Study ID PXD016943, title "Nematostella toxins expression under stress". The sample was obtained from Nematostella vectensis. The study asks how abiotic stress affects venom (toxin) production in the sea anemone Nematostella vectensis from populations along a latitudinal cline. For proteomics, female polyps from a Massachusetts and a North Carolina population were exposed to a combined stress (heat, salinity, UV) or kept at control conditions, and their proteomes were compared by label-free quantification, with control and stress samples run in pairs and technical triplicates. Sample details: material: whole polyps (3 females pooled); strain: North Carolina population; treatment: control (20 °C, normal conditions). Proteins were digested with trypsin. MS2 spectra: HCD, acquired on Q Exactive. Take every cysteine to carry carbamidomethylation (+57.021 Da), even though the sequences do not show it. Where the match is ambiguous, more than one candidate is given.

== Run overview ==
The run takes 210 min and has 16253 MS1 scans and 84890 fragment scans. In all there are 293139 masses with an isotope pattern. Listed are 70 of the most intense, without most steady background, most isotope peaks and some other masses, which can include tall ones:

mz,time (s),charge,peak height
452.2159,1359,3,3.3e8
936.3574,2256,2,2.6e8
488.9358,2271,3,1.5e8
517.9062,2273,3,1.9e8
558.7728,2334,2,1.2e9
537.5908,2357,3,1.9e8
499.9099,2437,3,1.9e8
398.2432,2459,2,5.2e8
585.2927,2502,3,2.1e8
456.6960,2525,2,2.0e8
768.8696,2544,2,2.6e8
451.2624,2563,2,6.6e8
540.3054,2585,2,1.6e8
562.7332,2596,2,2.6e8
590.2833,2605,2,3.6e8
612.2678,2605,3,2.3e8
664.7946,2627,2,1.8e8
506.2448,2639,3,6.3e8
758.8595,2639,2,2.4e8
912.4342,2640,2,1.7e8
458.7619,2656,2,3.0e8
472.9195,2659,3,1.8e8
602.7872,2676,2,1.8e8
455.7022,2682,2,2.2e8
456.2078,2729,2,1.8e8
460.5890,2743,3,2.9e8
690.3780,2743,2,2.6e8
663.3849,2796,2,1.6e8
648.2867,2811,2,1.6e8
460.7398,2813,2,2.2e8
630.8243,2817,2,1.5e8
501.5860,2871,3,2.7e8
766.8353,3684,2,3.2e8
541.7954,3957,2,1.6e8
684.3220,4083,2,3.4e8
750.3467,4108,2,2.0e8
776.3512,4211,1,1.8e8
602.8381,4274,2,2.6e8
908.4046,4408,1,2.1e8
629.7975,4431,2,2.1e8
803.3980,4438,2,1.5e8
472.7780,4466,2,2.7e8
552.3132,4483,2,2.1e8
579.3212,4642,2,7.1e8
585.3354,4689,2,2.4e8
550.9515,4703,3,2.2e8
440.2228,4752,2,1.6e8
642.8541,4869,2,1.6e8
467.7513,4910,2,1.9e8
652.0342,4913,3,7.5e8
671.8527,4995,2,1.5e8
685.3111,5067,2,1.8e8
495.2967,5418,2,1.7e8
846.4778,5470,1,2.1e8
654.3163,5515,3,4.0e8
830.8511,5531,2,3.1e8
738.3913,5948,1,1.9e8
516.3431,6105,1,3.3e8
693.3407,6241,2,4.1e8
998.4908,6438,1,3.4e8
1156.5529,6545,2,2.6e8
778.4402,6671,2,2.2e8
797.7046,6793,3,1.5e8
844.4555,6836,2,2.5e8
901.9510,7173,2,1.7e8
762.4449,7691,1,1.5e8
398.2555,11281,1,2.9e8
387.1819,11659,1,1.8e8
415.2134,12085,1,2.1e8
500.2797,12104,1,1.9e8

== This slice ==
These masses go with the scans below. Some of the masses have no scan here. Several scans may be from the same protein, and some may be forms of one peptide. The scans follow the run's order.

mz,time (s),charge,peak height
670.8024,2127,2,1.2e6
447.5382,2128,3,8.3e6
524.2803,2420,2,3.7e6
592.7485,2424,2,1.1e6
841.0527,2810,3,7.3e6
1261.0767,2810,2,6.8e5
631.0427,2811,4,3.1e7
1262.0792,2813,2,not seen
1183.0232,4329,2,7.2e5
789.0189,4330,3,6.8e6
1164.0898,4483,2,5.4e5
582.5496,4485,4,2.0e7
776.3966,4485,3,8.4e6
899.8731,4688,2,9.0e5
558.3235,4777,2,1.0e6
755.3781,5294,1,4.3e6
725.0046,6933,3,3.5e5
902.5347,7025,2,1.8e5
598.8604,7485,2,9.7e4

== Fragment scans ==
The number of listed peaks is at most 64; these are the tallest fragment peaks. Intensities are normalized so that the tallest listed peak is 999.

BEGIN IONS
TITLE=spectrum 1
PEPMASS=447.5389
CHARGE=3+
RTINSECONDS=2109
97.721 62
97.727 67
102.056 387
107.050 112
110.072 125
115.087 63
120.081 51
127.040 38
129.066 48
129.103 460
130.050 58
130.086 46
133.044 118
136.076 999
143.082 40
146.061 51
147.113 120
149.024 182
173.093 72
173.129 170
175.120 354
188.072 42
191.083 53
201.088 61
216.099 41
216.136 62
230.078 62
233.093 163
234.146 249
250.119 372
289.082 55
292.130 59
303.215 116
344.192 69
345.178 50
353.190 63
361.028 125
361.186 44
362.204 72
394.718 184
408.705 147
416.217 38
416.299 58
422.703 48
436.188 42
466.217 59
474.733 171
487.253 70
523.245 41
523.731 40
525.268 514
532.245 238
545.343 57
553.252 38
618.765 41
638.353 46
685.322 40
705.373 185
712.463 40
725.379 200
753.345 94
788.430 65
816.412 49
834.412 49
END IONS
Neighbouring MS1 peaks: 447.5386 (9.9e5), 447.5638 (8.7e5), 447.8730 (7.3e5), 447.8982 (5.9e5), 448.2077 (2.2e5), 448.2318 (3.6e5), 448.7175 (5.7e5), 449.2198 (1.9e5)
ID: NYDNECELKR
Reliability: 99%
From: Kazal-like domain-containing protein (NEMVEDRAFT_v1g107451, A7S7C6)
Interpreted peaks:
Imm-E 102.056
Imm-C(cam) 133.044
Imm-Y 136.076
y(1) 175.120
a(2) 250.119
y(2) 303.215
y(5) 2+ 353.190
y(6)-H2O 2+ 408.705
y(3) 416.299
y(7)-NH3 2+ 466.217
y(7) 2+ 474.733
y(8)-H2O 2+ 523.245
y(8)-NH3 2+ 523.731
y(8) 2+ 532.245
y(4) 545.343
y(5) 705.373
y(6)-H2O 816.412
y(6) 834.412

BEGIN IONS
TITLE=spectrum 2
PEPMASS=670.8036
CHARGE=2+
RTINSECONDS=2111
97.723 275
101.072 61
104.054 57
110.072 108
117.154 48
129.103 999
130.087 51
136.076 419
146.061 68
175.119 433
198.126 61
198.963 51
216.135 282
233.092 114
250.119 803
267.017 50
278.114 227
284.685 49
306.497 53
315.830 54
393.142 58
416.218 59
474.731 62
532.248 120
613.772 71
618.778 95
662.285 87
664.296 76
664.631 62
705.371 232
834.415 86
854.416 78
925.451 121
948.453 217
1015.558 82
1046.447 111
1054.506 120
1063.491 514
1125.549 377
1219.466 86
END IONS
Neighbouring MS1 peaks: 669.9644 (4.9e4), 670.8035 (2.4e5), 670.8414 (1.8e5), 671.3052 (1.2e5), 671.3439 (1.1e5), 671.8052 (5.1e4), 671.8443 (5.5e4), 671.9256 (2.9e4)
Same neutral mass as scan 1, in a different charge state and at about the same time. The peaks in common include that scan's y(1), y(5), y(6), y(7) 2+ and y(8) 2+.
ID: NYDNECELKR
Reliability: 99%
From: Kazal-like domain-containing protein (NEMVEDRAFT_v1g107451, A7S7C6)
Interpreted peaks:
Imm-Y 136.076
y(1) 175.119
a(2) 250.119
b(2) 278.114
b(3) 393.142
y(7) 2+ 474.731
y(8) 2+ 532.248
y(9) 2+ 613.772
precursor-NH3 2+ 662.285
y(5) 705.371
y(6) 834.415
y(7) 948.453
y(8)-NH3 1046.447
y(8) 1063.491

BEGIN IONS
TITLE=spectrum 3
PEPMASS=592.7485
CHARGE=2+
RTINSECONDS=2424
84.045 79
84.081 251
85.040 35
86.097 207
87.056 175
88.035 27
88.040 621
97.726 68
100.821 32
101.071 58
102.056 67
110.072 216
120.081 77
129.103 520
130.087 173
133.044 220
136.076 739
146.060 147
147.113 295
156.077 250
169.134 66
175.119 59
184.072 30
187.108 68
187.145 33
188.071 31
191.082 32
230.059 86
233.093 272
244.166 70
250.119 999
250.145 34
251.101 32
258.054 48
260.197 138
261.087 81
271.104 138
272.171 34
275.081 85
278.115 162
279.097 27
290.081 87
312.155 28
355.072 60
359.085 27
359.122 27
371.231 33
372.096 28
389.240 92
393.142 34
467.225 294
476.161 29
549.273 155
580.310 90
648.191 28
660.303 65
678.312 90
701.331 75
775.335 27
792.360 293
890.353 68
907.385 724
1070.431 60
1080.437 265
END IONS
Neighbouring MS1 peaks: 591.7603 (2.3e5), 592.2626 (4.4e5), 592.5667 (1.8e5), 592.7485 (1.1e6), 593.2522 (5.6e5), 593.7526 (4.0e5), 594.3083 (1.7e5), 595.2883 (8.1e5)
Against scan 2, the neutral mass is about 156.11 Da lighter. Recurring here: that scan's b(2) and b(3). Moved by the same mass: that scan's y(5) to 549.273 (y(4) here), y(6) to 678.312 (y(5) here), y(7) to 792.360 (y(6) here), y(8) to 907.385 (y(7) here).
ID: NYDNECELK
Reliability: 90%
From: Kazal-like domain-containing protein (NEMVEDRAFT_v1g107451, A7S7C6)
Interpreted peaks:
Imm-E-H2O 84.045
Imm-K-NH3 84.081
Imm-L/I 86.097
a(1) 87.056
Imm-D 88.040
Imm-E 102.056
y(1)-H2O 129.103
y(1)-NH3 130.087
Imm-C(cam) 133.044
Imm-Y 136.076
y(1) 147.113
a(2) 250.119
y(2) 260.197
b(2)-NH3 261.087
b(2) 278.115
int. YD 279.097
int. EC 290.081
int. DNE 359.122
y(3)-H2O 371.231
y(3) 389.240
b(3) 393.142
y(4) 549.273
y(5)-H2O 660.303
y(5) 678.312
y(6)-NH3 775.335
y(6) 792.360
y(7)-NH3 890.353
y(7) 907.385

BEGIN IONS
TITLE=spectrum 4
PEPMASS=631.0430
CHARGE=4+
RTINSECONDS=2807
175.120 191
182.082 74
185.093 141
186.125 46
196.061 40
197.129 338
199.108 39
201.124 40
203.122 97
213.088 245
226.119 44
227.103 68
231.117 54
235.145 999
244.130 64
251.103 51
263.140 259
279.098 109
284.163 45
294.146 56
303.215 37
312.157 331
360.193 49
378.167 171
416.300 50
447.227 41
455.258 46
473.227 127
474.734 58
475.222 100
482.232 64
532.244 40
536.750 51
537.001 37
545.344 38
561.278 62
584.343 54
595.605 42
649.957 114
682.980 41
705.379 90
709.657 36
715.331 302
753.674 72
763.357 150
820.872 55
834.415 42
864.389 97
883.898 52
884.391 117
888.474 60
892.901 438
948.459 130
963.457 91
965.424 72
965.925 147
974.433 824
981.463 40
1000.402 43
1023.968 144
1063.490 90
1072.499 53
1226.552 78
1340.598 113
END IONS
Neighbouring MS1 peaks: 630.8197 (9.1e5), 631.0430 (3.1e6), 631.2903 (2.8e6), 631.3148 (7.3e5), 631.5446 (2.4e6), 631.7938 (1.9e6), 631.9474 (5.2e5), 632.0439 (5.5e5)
Compared with scan 1, this peptide measures about 1180.55 Da heavier. Shared peaks include scan 1's y(1), y(2), y(3), y(4), y(5), y(6), y(7) 2+ and y(8) 2+.
ID: VYDPVYGSDGKNYDNECELKR
Reliability: 99%
From: Kazal-like domain-containing protein (NEMVEDRAFT_v1g107451, A7S7C6)
Interpreted peaks:
y(1) 175.120
int. DP-CO 185.093
int. GK 186.125
int. PV 197.129
int. DP 213.088
a(2) 235.145
int. YD-CO 251.103
b(2) 263.140
int. YD 279.098
y(2) 303.215
int. DPV 312.157
int. PVY 360.193
b(3) 378.167
y(3) 416.300
a(4) 447.227
y(7) 2+ 474.734
b(4) 475.222
y(8) 2+ 532.244
y(18) 4+ 536.750
y(18) 4+ isotope 537.001
y(4) 545.344
y(15) 3+ 595.605
y(16) 3+ 649.957
y(17) 3+ 682.980
y(5) 705.379
y(18) 3+ 715.331
y(19) 3+ 753.674
y(12) 2+ 763.357
y(13) 2+ 820.872
y(6) 834.415
y(14) 2+ 864.389
y(15)-H2O 2+ 883.898
y(15)-NH3 2+ 884.391
y(15) 2+ 892.901
y(7) 948.459
y(16)-H2O 2+ 965.424
y(16)-NH3 2+ 965.925
y(16) 2+ 974.433
y(17) 2+ 1023.968
y(8) 1063.490
y(18) 2+ 1072.499
y(9) 1226.552
y(10) 1340.598

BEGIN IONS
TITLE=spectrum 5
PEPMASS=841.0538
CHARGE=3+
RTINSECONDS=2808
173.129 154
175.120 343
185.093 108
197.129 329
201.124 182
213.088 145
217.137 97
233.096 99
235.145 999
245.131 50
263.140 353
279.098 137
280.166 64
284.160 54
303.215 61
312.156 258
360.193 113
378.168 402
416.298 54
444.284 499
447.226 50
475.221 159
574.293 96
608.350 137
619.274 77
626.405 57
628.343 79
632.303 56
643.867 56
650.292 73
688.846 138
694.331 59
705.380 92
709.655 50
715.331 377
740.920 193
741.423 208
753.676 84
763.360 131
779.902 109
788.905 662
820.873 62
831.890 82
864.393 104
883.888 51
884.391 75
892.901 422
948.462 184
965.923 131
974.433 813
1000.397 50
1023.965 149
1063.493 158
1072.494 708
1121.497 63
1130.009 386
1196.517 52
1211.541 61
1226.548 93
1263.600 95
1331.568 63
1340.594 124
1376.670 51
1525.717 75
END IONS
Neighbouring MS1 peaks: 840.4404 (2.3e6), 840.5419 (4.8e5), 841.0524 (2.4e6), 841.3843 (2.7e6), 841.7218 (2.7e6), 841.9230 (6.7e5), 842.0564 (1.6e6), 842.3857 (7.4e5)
The same neutral mass as scan 4, in a different charge state and at about the same time. Shared peaks include scan 4's y(13) 2+, y(14) 2+, y(15) 2+, y(16) 2+, y(17) 2+, y(18) 2+, y(18) 3+ and y(19) 3+.
ID: VYDPVYGSDGKNYDNECELKR
Reliability: 99%
From: Kazal-like domain-containing protein (NEMVEDRAFT_v1g107451, A7S7C6)
Interpreted peaks:
y(1) 175.120
int. DP-CO 185.093
int. PV 197.129
int. DP 213.088
a(2) 235.145
b(2)-H2O 245.131
b(2) 263.140
int. YD 279.098
y(2) 303.215
int. DPV 312.156
int. PVY 360.193
b(3) 378.168
y(3) 416.298
a(4) 447.226
b(4) 475.221
b(5) 574.293
int. PVYGSD 619.274
y(5) 705.380
y(18) 3+ 715.331
y(19) 3+ 753.676
y(12) 2+ 763.360
y(13) 2+ 820.873
y(14) 2+ 864.393
y(15)-H2O 2+ 883.888
y(15)-NH3 2+ 884.391
y(15) 2+ 892.901
y(7) 948.462
y(16)-NH3 2+ 965.923
y(16) 2+ 974.433
y(17) 2+ 1023.965
y(8) 1063.493
y(18) 2+ 1072.494
y(19)-NH3 2+ 1121.497
y(19) 2+ 1130.009
y(20) 2+ 1211.541
y(9) 1226.548
y(10) 1340.594
y(12) 1525.717

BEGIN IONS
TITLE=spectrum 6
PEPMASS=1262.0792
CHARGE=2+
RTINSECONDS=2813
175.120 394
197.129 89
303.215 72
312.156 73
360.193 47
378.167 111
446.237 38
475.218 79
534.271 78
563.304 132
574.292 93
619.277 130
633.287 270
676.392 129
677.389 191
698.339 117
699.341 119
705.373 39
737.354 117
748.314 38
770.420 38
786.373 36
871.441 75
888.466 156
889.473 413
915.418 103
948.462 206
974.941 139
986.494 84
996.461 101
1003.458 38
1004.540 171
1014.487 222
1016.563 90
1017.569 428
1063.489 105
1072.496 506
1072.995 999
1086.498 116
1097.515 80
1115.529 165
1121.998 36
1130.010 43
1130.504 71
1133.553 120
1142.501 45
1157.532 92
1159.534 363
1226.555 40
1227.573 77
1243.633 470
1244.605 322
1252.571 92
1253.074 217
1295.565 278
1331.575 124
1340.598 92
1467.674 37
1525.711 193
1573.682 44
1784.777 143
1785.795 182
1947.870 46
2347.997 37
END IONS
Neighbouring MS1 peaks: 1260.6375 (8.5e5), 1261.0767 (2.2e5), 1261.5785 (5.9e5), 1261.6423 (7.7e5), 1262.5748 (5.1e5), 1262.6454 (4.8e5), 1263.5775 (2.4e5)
ID: VYDPVYGSDGKNYDNECELKR picked at isotope +2
Reliability: 99%
From: Kazal-like domain-containing protein (NEMVEDRAFT_v1g107451, A7S7C6)
Interpreted peaks:
y(1) 175.120
y(2) 303.215
int. DPV 312.156
int. PVY 360.193
b(3) 378.167
b(4) 475.218
b(5) 574.292
int. PVYGSD 619.277
y(5) 705.373
b(6) 737.354
y(7) 948.462
y(8) 1063.489
y(18) 2+ 1072.496
y(18) 2+ isotope 1072.995
y(19) 2+ 1130.010
y(19) 2+ isotope 1130.504
y(9) 1226.555
precursor-NH3 2+ 1252.571
precursor-NH3 2+ isotope 1253.074
y(10) 1340.598
y(12) 1525.711
b(14) 1573.682
y(15) 1784.777
y(15) isotope 1785.795
y(16) 1947.870

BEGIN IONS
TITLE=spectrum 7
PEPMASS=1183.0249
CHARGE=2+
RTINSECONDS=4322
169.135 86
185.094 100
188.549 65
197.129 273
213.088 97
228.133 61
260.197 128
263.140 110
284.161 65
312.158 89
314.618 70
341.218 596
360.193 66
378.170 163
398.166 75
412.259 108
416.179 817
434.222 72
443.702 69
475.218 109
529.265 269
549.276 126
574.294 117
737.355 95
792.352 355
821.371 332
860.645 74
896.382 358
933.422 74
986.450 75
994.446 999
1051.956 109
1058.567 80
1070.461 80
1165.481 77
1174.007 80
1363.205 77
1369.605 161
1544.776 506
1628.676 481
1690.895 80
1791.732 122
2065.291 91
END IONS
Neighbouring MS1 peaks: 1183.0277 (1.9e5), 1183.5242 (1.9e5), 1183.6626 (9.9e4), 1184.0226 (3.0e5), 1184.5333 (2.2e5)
Relative to scan 5, this peptide measures about 156.10 Da lighter. Shared peaks include that scan's b(2), b(3), b(4) and b(5). Shifted by that mass: scan 5's y(3) to 260.197 (y(2) here), y(5) to 549.276 (y(4) here), y(7) to 792.352 (y(6) here), y(9) to 1070.461 (y(8) here), y(12) to 1369.605 (y(11) here).
ID: VYDPVYGSDGKNYDNECELK
Reliability: 99%
From: Kazal-like domain-containing protein (NEMVEDRAFT_v1g107451, A7S7C6)
Interpreted peaks:
int. PV-CO 169.135
int. DP-CO 185.094
int. PV 197.129
int. DP 213.088
y(2) 260.197
b(2) 263.140
int. DPV 312.158
int. PVY 360.193
b(3) 378.170
b(4) 475.218
y(4) 549.276
b(5) 574.294
b(6) 737.355
y(6) 792.352
y(15) 2+ 896.382
y(17) 2+ 994.446
y(18) 2+ 1051.956
y(8) 1070.461
precursor-H2O 2+ 1174.007
y(11) 1369.605
y(14) 1628.676
y(15) 1791.732

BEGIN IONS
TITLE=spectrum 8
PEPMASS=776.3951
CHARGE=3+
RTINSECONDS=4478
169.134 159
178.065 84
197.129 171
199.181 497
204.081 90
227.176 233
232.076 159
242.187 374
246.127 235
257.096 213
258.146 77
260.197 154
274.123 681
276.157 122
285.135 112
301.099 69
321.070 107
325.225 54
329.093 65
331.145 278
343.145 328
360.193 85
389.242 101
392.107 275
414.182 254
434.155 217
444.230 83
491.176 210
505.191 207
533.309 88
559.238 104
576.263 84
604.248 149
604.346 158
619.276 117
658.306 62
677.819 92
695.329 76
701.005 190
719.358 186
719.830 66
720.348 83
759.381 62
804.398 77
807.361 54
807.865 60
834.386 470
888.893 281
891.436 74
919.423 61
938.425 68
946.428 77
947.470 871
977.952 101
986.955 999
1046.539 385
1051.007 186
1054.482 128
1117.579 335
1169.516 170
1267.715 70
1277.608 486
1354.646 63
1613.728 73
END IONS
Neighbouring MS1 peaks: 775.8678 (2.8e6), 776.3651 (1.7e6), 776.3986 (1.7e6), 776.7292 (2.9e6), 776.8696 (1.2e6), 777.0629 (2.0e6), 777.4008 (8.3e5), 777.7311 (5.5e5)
ID: ILKPVYGSDGKDYDNECLLK
Reliability: 99%
From: Kazal-like domain-containing protein (NEMVEDRAFT_v1g107451, A7S7C6)
Interpreted peaks:
b(3)-H2O 2+ 169.134
a(2) 199.181
b(2) 227.176
y(2)-H2O 242.187
y(2) 260.197
int. KPV 325.225
int. PVY 360.193
y(4) 533.309
y(9)-H2O 2+ 576.263
int. PVYGSD 619.276
y(17) 3+ 658.306
y(11) 2+ 677.819
y(18) 3+ 701.005
y(6)-NH3 759.381
y(14) 2+ 807.361
y(14) 2+ isotope 807.865
y(15) 2+ 888.893
y(7) 891.436
y(16) 2+ 938.425
b(17) 2+ 977.952
y(17) 2+ 986.955
y(18) 2+ 1051.007
y(8) 1054.482
y(9) 1169.516
y(11) 1354.646
y(14) 1613.728

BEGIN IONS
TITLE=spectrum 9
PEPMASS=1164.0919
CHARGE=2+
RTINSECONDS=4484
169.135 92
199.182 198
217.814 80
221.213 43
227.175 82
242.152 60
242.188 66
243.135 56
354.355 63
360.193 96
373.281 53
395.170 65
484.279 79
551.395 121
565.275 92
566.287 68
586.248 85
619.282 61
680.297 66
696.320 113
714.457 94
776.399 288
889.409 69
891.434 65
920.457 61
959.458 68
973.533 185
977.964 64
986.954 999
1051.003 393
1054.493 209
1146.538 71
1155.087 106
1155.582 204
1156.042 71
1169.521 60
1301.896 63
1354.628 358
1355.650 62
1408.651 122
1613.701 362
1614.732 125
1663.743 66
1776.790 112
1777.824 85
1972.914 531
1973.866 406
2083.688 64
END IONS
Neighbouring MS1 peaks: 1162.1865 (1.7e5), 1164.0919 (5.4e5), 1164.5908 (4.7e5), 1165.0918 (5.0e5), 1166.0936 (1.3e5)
The same neutral mass as scan 8, in a different charge state and at about the same time. Recurring here: that scan's b(17) 2+, y(7), y(8), y(9), y(11), y(14), y(17) 2+ and y(18) 2+.
ID: ILKPVYGSDGKDYDNECLLK
Reliability: 99%
From: Kazal-like domain-containing protein (NEMVEDRAFT_v1g107451, A7S7C6)
Interpreted peaks:
a(2) 199.182
b(2) 227.175
y(2)-H2O 242.188
int. PVY 360.193
y(3) 373.281
b(5) 551.395
b(6) 714.457
y(6) 776.399
b(16)-NH3 2+ 889.409
y(7) 891.434
b(9) 973.533
b(17) 2+ 977.964
y(17) 2+ 986.954
y(18) 2+ 1051.003
y(8) 1054.493
precursor-H2O 2+ 1155.087
precursor-NH3 2+ 1155.582
y(9) 1169.521
y(11) 1354.628
y(14) 1613.701
y(15) 1776.790
b(16)-NH3 1777.824
y(17) 1972.914

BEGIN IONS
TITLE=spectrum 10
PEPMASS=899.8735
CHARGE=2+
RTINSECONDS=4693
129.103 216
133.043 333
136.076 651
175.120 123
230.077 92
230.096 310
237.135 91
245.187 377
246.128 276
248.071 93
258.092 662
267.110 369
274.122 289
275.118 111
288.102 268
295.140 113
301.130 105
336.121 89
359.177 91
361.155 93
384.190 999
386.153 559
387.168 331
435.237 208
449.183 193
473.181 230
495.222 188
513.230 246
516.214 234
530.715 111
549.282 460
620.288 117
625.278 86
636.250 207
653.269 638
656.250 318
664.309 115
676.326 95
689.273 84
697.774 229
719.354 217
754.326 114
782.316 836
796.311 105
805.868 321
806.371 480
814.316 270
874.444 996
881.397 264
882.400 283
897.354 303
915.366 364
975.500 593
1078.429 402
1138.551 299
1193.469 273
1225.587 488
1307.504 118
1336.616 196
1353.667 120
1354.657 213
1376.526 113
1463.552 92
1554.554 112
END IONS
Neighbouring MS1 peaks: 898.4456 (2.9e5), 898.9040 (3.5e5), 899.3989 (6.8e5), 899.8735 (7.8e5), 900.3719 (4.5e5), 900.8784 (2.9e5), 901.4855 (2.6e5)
ID: HVCGSDGTTYDNSCLL
Reliability: 99%
From: Kazal-like domain-containing protein (NEMVEDRAFT_v1g107451, A7S7C6)
Interpreted peaks:
Imm-C(cam) 133.043
Imm-Y 136.076
b(2) 237.135
y(2) 245.187
int. SCL 361.155
b(9)-H2O 2+ 449.183
b(10)-H2O 2+ 530.715
b(6) 656.250
b(13) 2+ 697.774
b(8)-H2O 796.311
b(8) 814.316
b(9)-H2O 897.354
b(9) 915.366
b(10) 1078.429
b(11) 1193.469
b(12) 1307.504
b(13)-H2O 1376.526
b(14) 1554.554

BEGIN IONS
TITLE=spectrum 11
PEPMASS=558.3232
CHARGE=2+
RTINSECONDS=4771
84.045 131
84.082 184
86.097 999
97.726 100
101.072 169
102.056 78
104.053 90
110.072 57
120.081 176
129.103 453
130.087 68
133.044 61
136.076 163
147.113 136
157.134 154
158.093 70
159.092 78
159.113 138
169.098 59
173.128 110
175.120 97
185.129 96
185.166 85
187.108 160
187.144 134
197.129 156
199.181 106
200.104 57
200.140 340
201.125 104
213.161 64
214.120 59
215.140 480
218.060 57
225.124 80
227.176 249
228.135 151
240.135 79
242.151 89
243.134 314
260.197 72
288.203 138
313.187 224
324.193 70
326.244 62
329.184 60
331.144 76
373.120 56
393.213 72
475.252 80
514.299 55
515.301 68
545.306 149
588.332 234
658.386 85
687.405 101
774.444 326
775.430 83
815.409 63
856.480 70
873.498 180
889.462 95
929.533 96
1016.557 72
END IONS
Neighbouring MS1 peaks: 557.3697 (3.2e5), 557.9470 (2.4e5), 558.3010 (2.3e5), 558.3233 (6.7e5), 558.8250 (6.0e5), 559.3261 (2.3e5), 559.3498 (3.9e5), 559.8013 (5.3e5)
ID: ELVSVLQEAK
Reliability: 99%
From: RNA helicase (NEMVEDRAFT_v1g114611, A7SDX5)
Interpreted peaks:
Imm-E-H2O 84.045
Imm-K-NH3 84.082
Imm-L/I 86.097
Imm-Q 101.072
a(1) 102.056
y(1)-H2O 129.103
y(1)-NH3 130.087
y(1) 147.113
y(2)-H2O 200.140
y(2)-NH3 201.125
a(2) 215.140
b(2)-H2O 225.124
b(2) 243.134
b(3)-H2O 324.193
y(3)-H2O 329.184
y(4) 475.252
y(5) 588.332
y(6) 687.405
y(7) 774.444
y(8)-NH3 856.480
y(8) 873.498

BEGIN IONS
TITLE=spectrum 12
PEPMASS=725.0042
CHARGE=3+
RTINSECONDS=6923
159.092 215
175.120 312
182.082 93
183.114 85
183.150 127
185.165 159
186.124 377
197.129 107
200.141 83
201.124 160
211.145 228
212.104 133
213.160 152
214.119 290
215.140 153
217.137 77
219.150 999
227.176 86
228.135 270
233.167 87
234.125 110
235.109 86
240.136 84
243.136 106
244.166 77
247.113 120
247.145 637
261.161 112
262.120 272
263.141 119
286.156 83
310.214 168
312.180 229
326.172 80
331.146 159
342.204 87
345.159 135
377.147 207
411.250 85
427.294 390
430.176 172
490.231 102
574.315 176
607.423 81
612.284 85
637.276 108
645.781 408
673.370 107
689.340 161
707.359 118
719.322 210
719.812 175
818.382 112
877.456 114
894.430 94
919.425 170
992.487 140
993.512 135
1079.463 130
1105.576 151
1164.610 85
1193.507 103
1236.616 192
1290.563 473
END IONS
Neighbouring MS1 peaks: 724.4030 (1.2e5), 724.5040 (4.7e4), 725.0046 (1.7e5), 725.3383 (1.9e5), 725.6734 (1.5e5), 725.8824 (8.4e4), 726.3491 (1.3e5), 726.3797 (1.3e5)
ID: FVINFDFPNCTEDYVHR
Reliability: 99%
From: RNA helicase (NEMVEDRAFT_v1g114611, A7SDX5)
Interpreted peaks:
y(1) 175.120
a(2) 219.150
b(2) 247.145
y(2) 312.180
int. NFD 377.147
y(3) 411.250
int. INFD 490.231
y(4) 574.315
y(10)-NH3 2+ 637.276
y(10) 2+ 645.781
y(5) 689.340
y(11) 2+ 719.322
y(6) 818.382
y(7) 919.425
y(8) 1079.463
y(9) 1193.507
y(10) 1290.563

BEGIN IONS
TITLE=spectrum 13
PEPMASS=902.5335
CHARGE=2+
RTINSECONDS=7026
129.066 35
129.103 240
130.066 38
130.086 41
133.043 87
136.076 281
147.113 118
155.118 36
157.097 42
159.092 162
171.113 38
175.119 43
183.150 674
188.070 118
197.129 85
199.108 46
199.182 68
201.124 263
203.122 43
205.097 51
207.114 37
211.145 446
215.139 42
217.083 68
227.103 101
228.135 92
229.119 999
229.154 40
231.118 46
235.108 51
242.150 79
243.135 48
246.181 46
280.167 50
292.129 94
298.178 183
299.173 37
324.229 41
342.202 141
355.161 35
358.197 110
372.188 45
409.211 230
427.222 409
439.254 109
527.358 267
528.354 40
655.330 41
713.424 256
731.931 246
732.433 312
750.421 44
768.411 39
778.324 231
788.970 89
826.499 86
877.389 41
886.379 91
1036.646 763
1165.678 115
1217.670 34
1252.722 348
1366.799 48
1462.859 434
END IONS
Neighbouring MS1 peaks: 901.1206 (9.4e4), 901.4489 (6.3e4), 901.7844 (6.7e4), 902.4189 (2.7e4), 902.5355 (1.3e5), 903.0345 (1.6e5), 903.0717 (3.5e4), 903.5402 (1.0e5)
ID: VEIPISEPLIGEPAIVK
Reliability: 99%
From: Hemicentin-1-like von Willebrand factor A domain-containing protein (NEMVEDRAFT_v1g242345, A7S2A9)
Interpreted peaks:
y(1)-H2O 129.103
y(1)-NH3 130.086
y(1) 147.113
int. IG 171.113
int. IP-CO 183.150
int. EP-CO 199.108
a(2) 201.124
int. IP 211.145
int. EI-CO 215.139
int. SE 217.083
int. EP 227.103
b(2) 229.119
y(2)-NH3 229.154
int. EI 243.135
y(2) 246.181
int. PIS-H2O 280.167
int. PIS 298.178
int. IPI 324.229
b(3) 342.202
int. GEPA 355.161
int. PISE 427.222
b(4) 439.254
y(5) 527.358
y(7) 713.424
y(14) 2+ 731.931
y(14) 2+ isotope 732.433
b(7) 768.411
y(8) 826.499
y(10) 1036.646
y(11) 1165.678
y(12) 1252.722
y(14) 1462.859

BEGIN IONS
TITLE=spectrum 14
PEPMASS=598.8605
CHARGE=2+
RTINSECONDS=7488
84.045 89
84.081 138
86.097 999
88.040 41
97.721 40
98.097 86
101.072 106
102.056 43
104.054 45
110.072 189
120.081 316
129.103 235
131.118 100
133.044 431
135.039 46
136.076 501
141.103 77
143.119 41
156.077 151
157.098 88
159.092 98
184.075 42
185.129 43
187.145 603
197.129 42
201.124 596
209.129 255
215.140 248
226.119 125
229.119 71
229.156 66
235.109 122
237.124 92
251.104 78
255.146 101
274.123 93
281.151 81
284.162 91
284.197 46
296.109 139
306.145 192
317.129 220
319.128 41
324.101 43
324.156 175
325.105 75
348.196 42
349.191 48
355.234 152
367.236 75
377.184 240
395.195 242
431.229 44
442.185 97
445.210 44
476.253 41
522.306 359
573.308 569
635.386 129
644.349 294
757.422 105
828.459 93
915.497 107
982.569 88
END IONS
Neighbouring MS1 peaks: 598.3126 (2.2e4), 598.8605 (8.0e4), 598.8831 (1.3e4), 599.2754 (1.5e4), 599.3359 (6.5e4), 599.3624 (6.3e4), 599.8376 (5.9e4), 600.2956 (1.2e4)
ID: TLSFILPGIVH
Reliability: 99%
From: RNA helicase (NEMVEDRAFT_v1g114611, A7SDX5)
Interpreted peaks:
Imm-L/I 86.097
Imm-H 110.072
Imm-F 120.081
y(1) 156.077
a(2) 187.145
b(2)-H2O 197.129
b(2) 215.140
y(2) 255.146
b(3)-H2O 284.162
int. LSF 348.196
int. PGIV 367.236
b(4)-H2O 431.229
y(5) 522.306
y(6) 635.386
y(9) 982.569

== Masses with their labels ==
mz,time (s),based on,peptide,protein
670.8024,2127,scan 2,NYDNECELKR,Kazal-like domain-containing protein (A7S7C6)
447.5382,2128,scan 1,NYDNECELKR,Kazal-like domain-containing protein (A7S7C6)
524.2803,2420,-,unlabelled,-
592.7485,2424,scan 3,NYDNECELK,Kazal-like domain-containing protein (A7S7C6)
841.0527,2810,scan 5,VYDPVYGSDGKNYDNECELKR,Kazal-like domain-containing protein (A7S7C6)
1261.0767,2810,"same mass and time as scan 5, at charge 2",VYDPVYGSDGKNYDNECELKR,Kazal-like domain-containing protein (A7S7C6)
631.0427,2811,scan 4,VYDPVYGSDGKNYDNECELKR,Kazal-like domain-containing protein (A7S7C6)
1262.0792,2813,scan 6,VYDPVYGSDGKNYDNECELKR picked at isotope +2,Kazal-like domain-containing protein (A7S7C6)
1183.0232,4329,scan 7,VYDPVYGSDGKNYDNECELK,Kazal-like domain-containing protein (A7S7C6)
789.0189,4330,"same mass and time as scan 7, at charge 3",VYDPVYGSDGKNYDNECELK,Kazal-like domain-containing protein (A7S7C6)
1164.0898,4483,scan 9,ILKPVYGSDGKDYDNECLLK,Kazal-like domain-containing protein (A7S7C6)
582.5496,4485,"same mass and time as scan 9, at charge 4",ILKPVYGSDGKDYDNECLLK,Kazal-like domain-containing protein (A7S7C6)
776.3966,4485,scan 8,ILKPVYGSDGKDYDNECLLK,Kazal-like domain-containing protein (A7S7C6)
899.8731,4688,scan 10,HVCGSDGTTYDNSCLL,Kazal-like domain-containing protein (A7S7C6)
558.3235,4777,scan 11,ELVSVLQEAK,RNA helicase (A7SDX5)
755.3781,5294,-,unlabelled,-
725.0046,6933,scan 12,FVINFDFPNCTEDYVHR,RNA helicase (A7SDX5)
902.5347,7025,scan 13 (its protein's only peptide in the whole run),VEIPISEPLIGEPAIVK,Hemicentin-1-like von Willebrand factor A domain-containing protein (A7S2A9) (rests on one peptide)
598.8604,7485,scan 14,TLSFILPGIVH,RNA helicase (A7SDX5)

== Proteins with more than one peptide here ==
- Scans 1, 2, 3, 4, 5, 6, 7, 8, 9 and 10: 6 peptides of Kazal-like domain-containing protein (NEMVEDRAFT_v1g107451, A7S7C6). These scans cover residues 4-23, 50-70 and 247-262 of its 267 residues.
- Scans 11, 12 and 14: 3 peptides of RNA helicase (NEMVEDRAFT_v1g114611, A7SDX5). These scans cover residues 109-119, 376-392 and 419-428 of its 446 residues.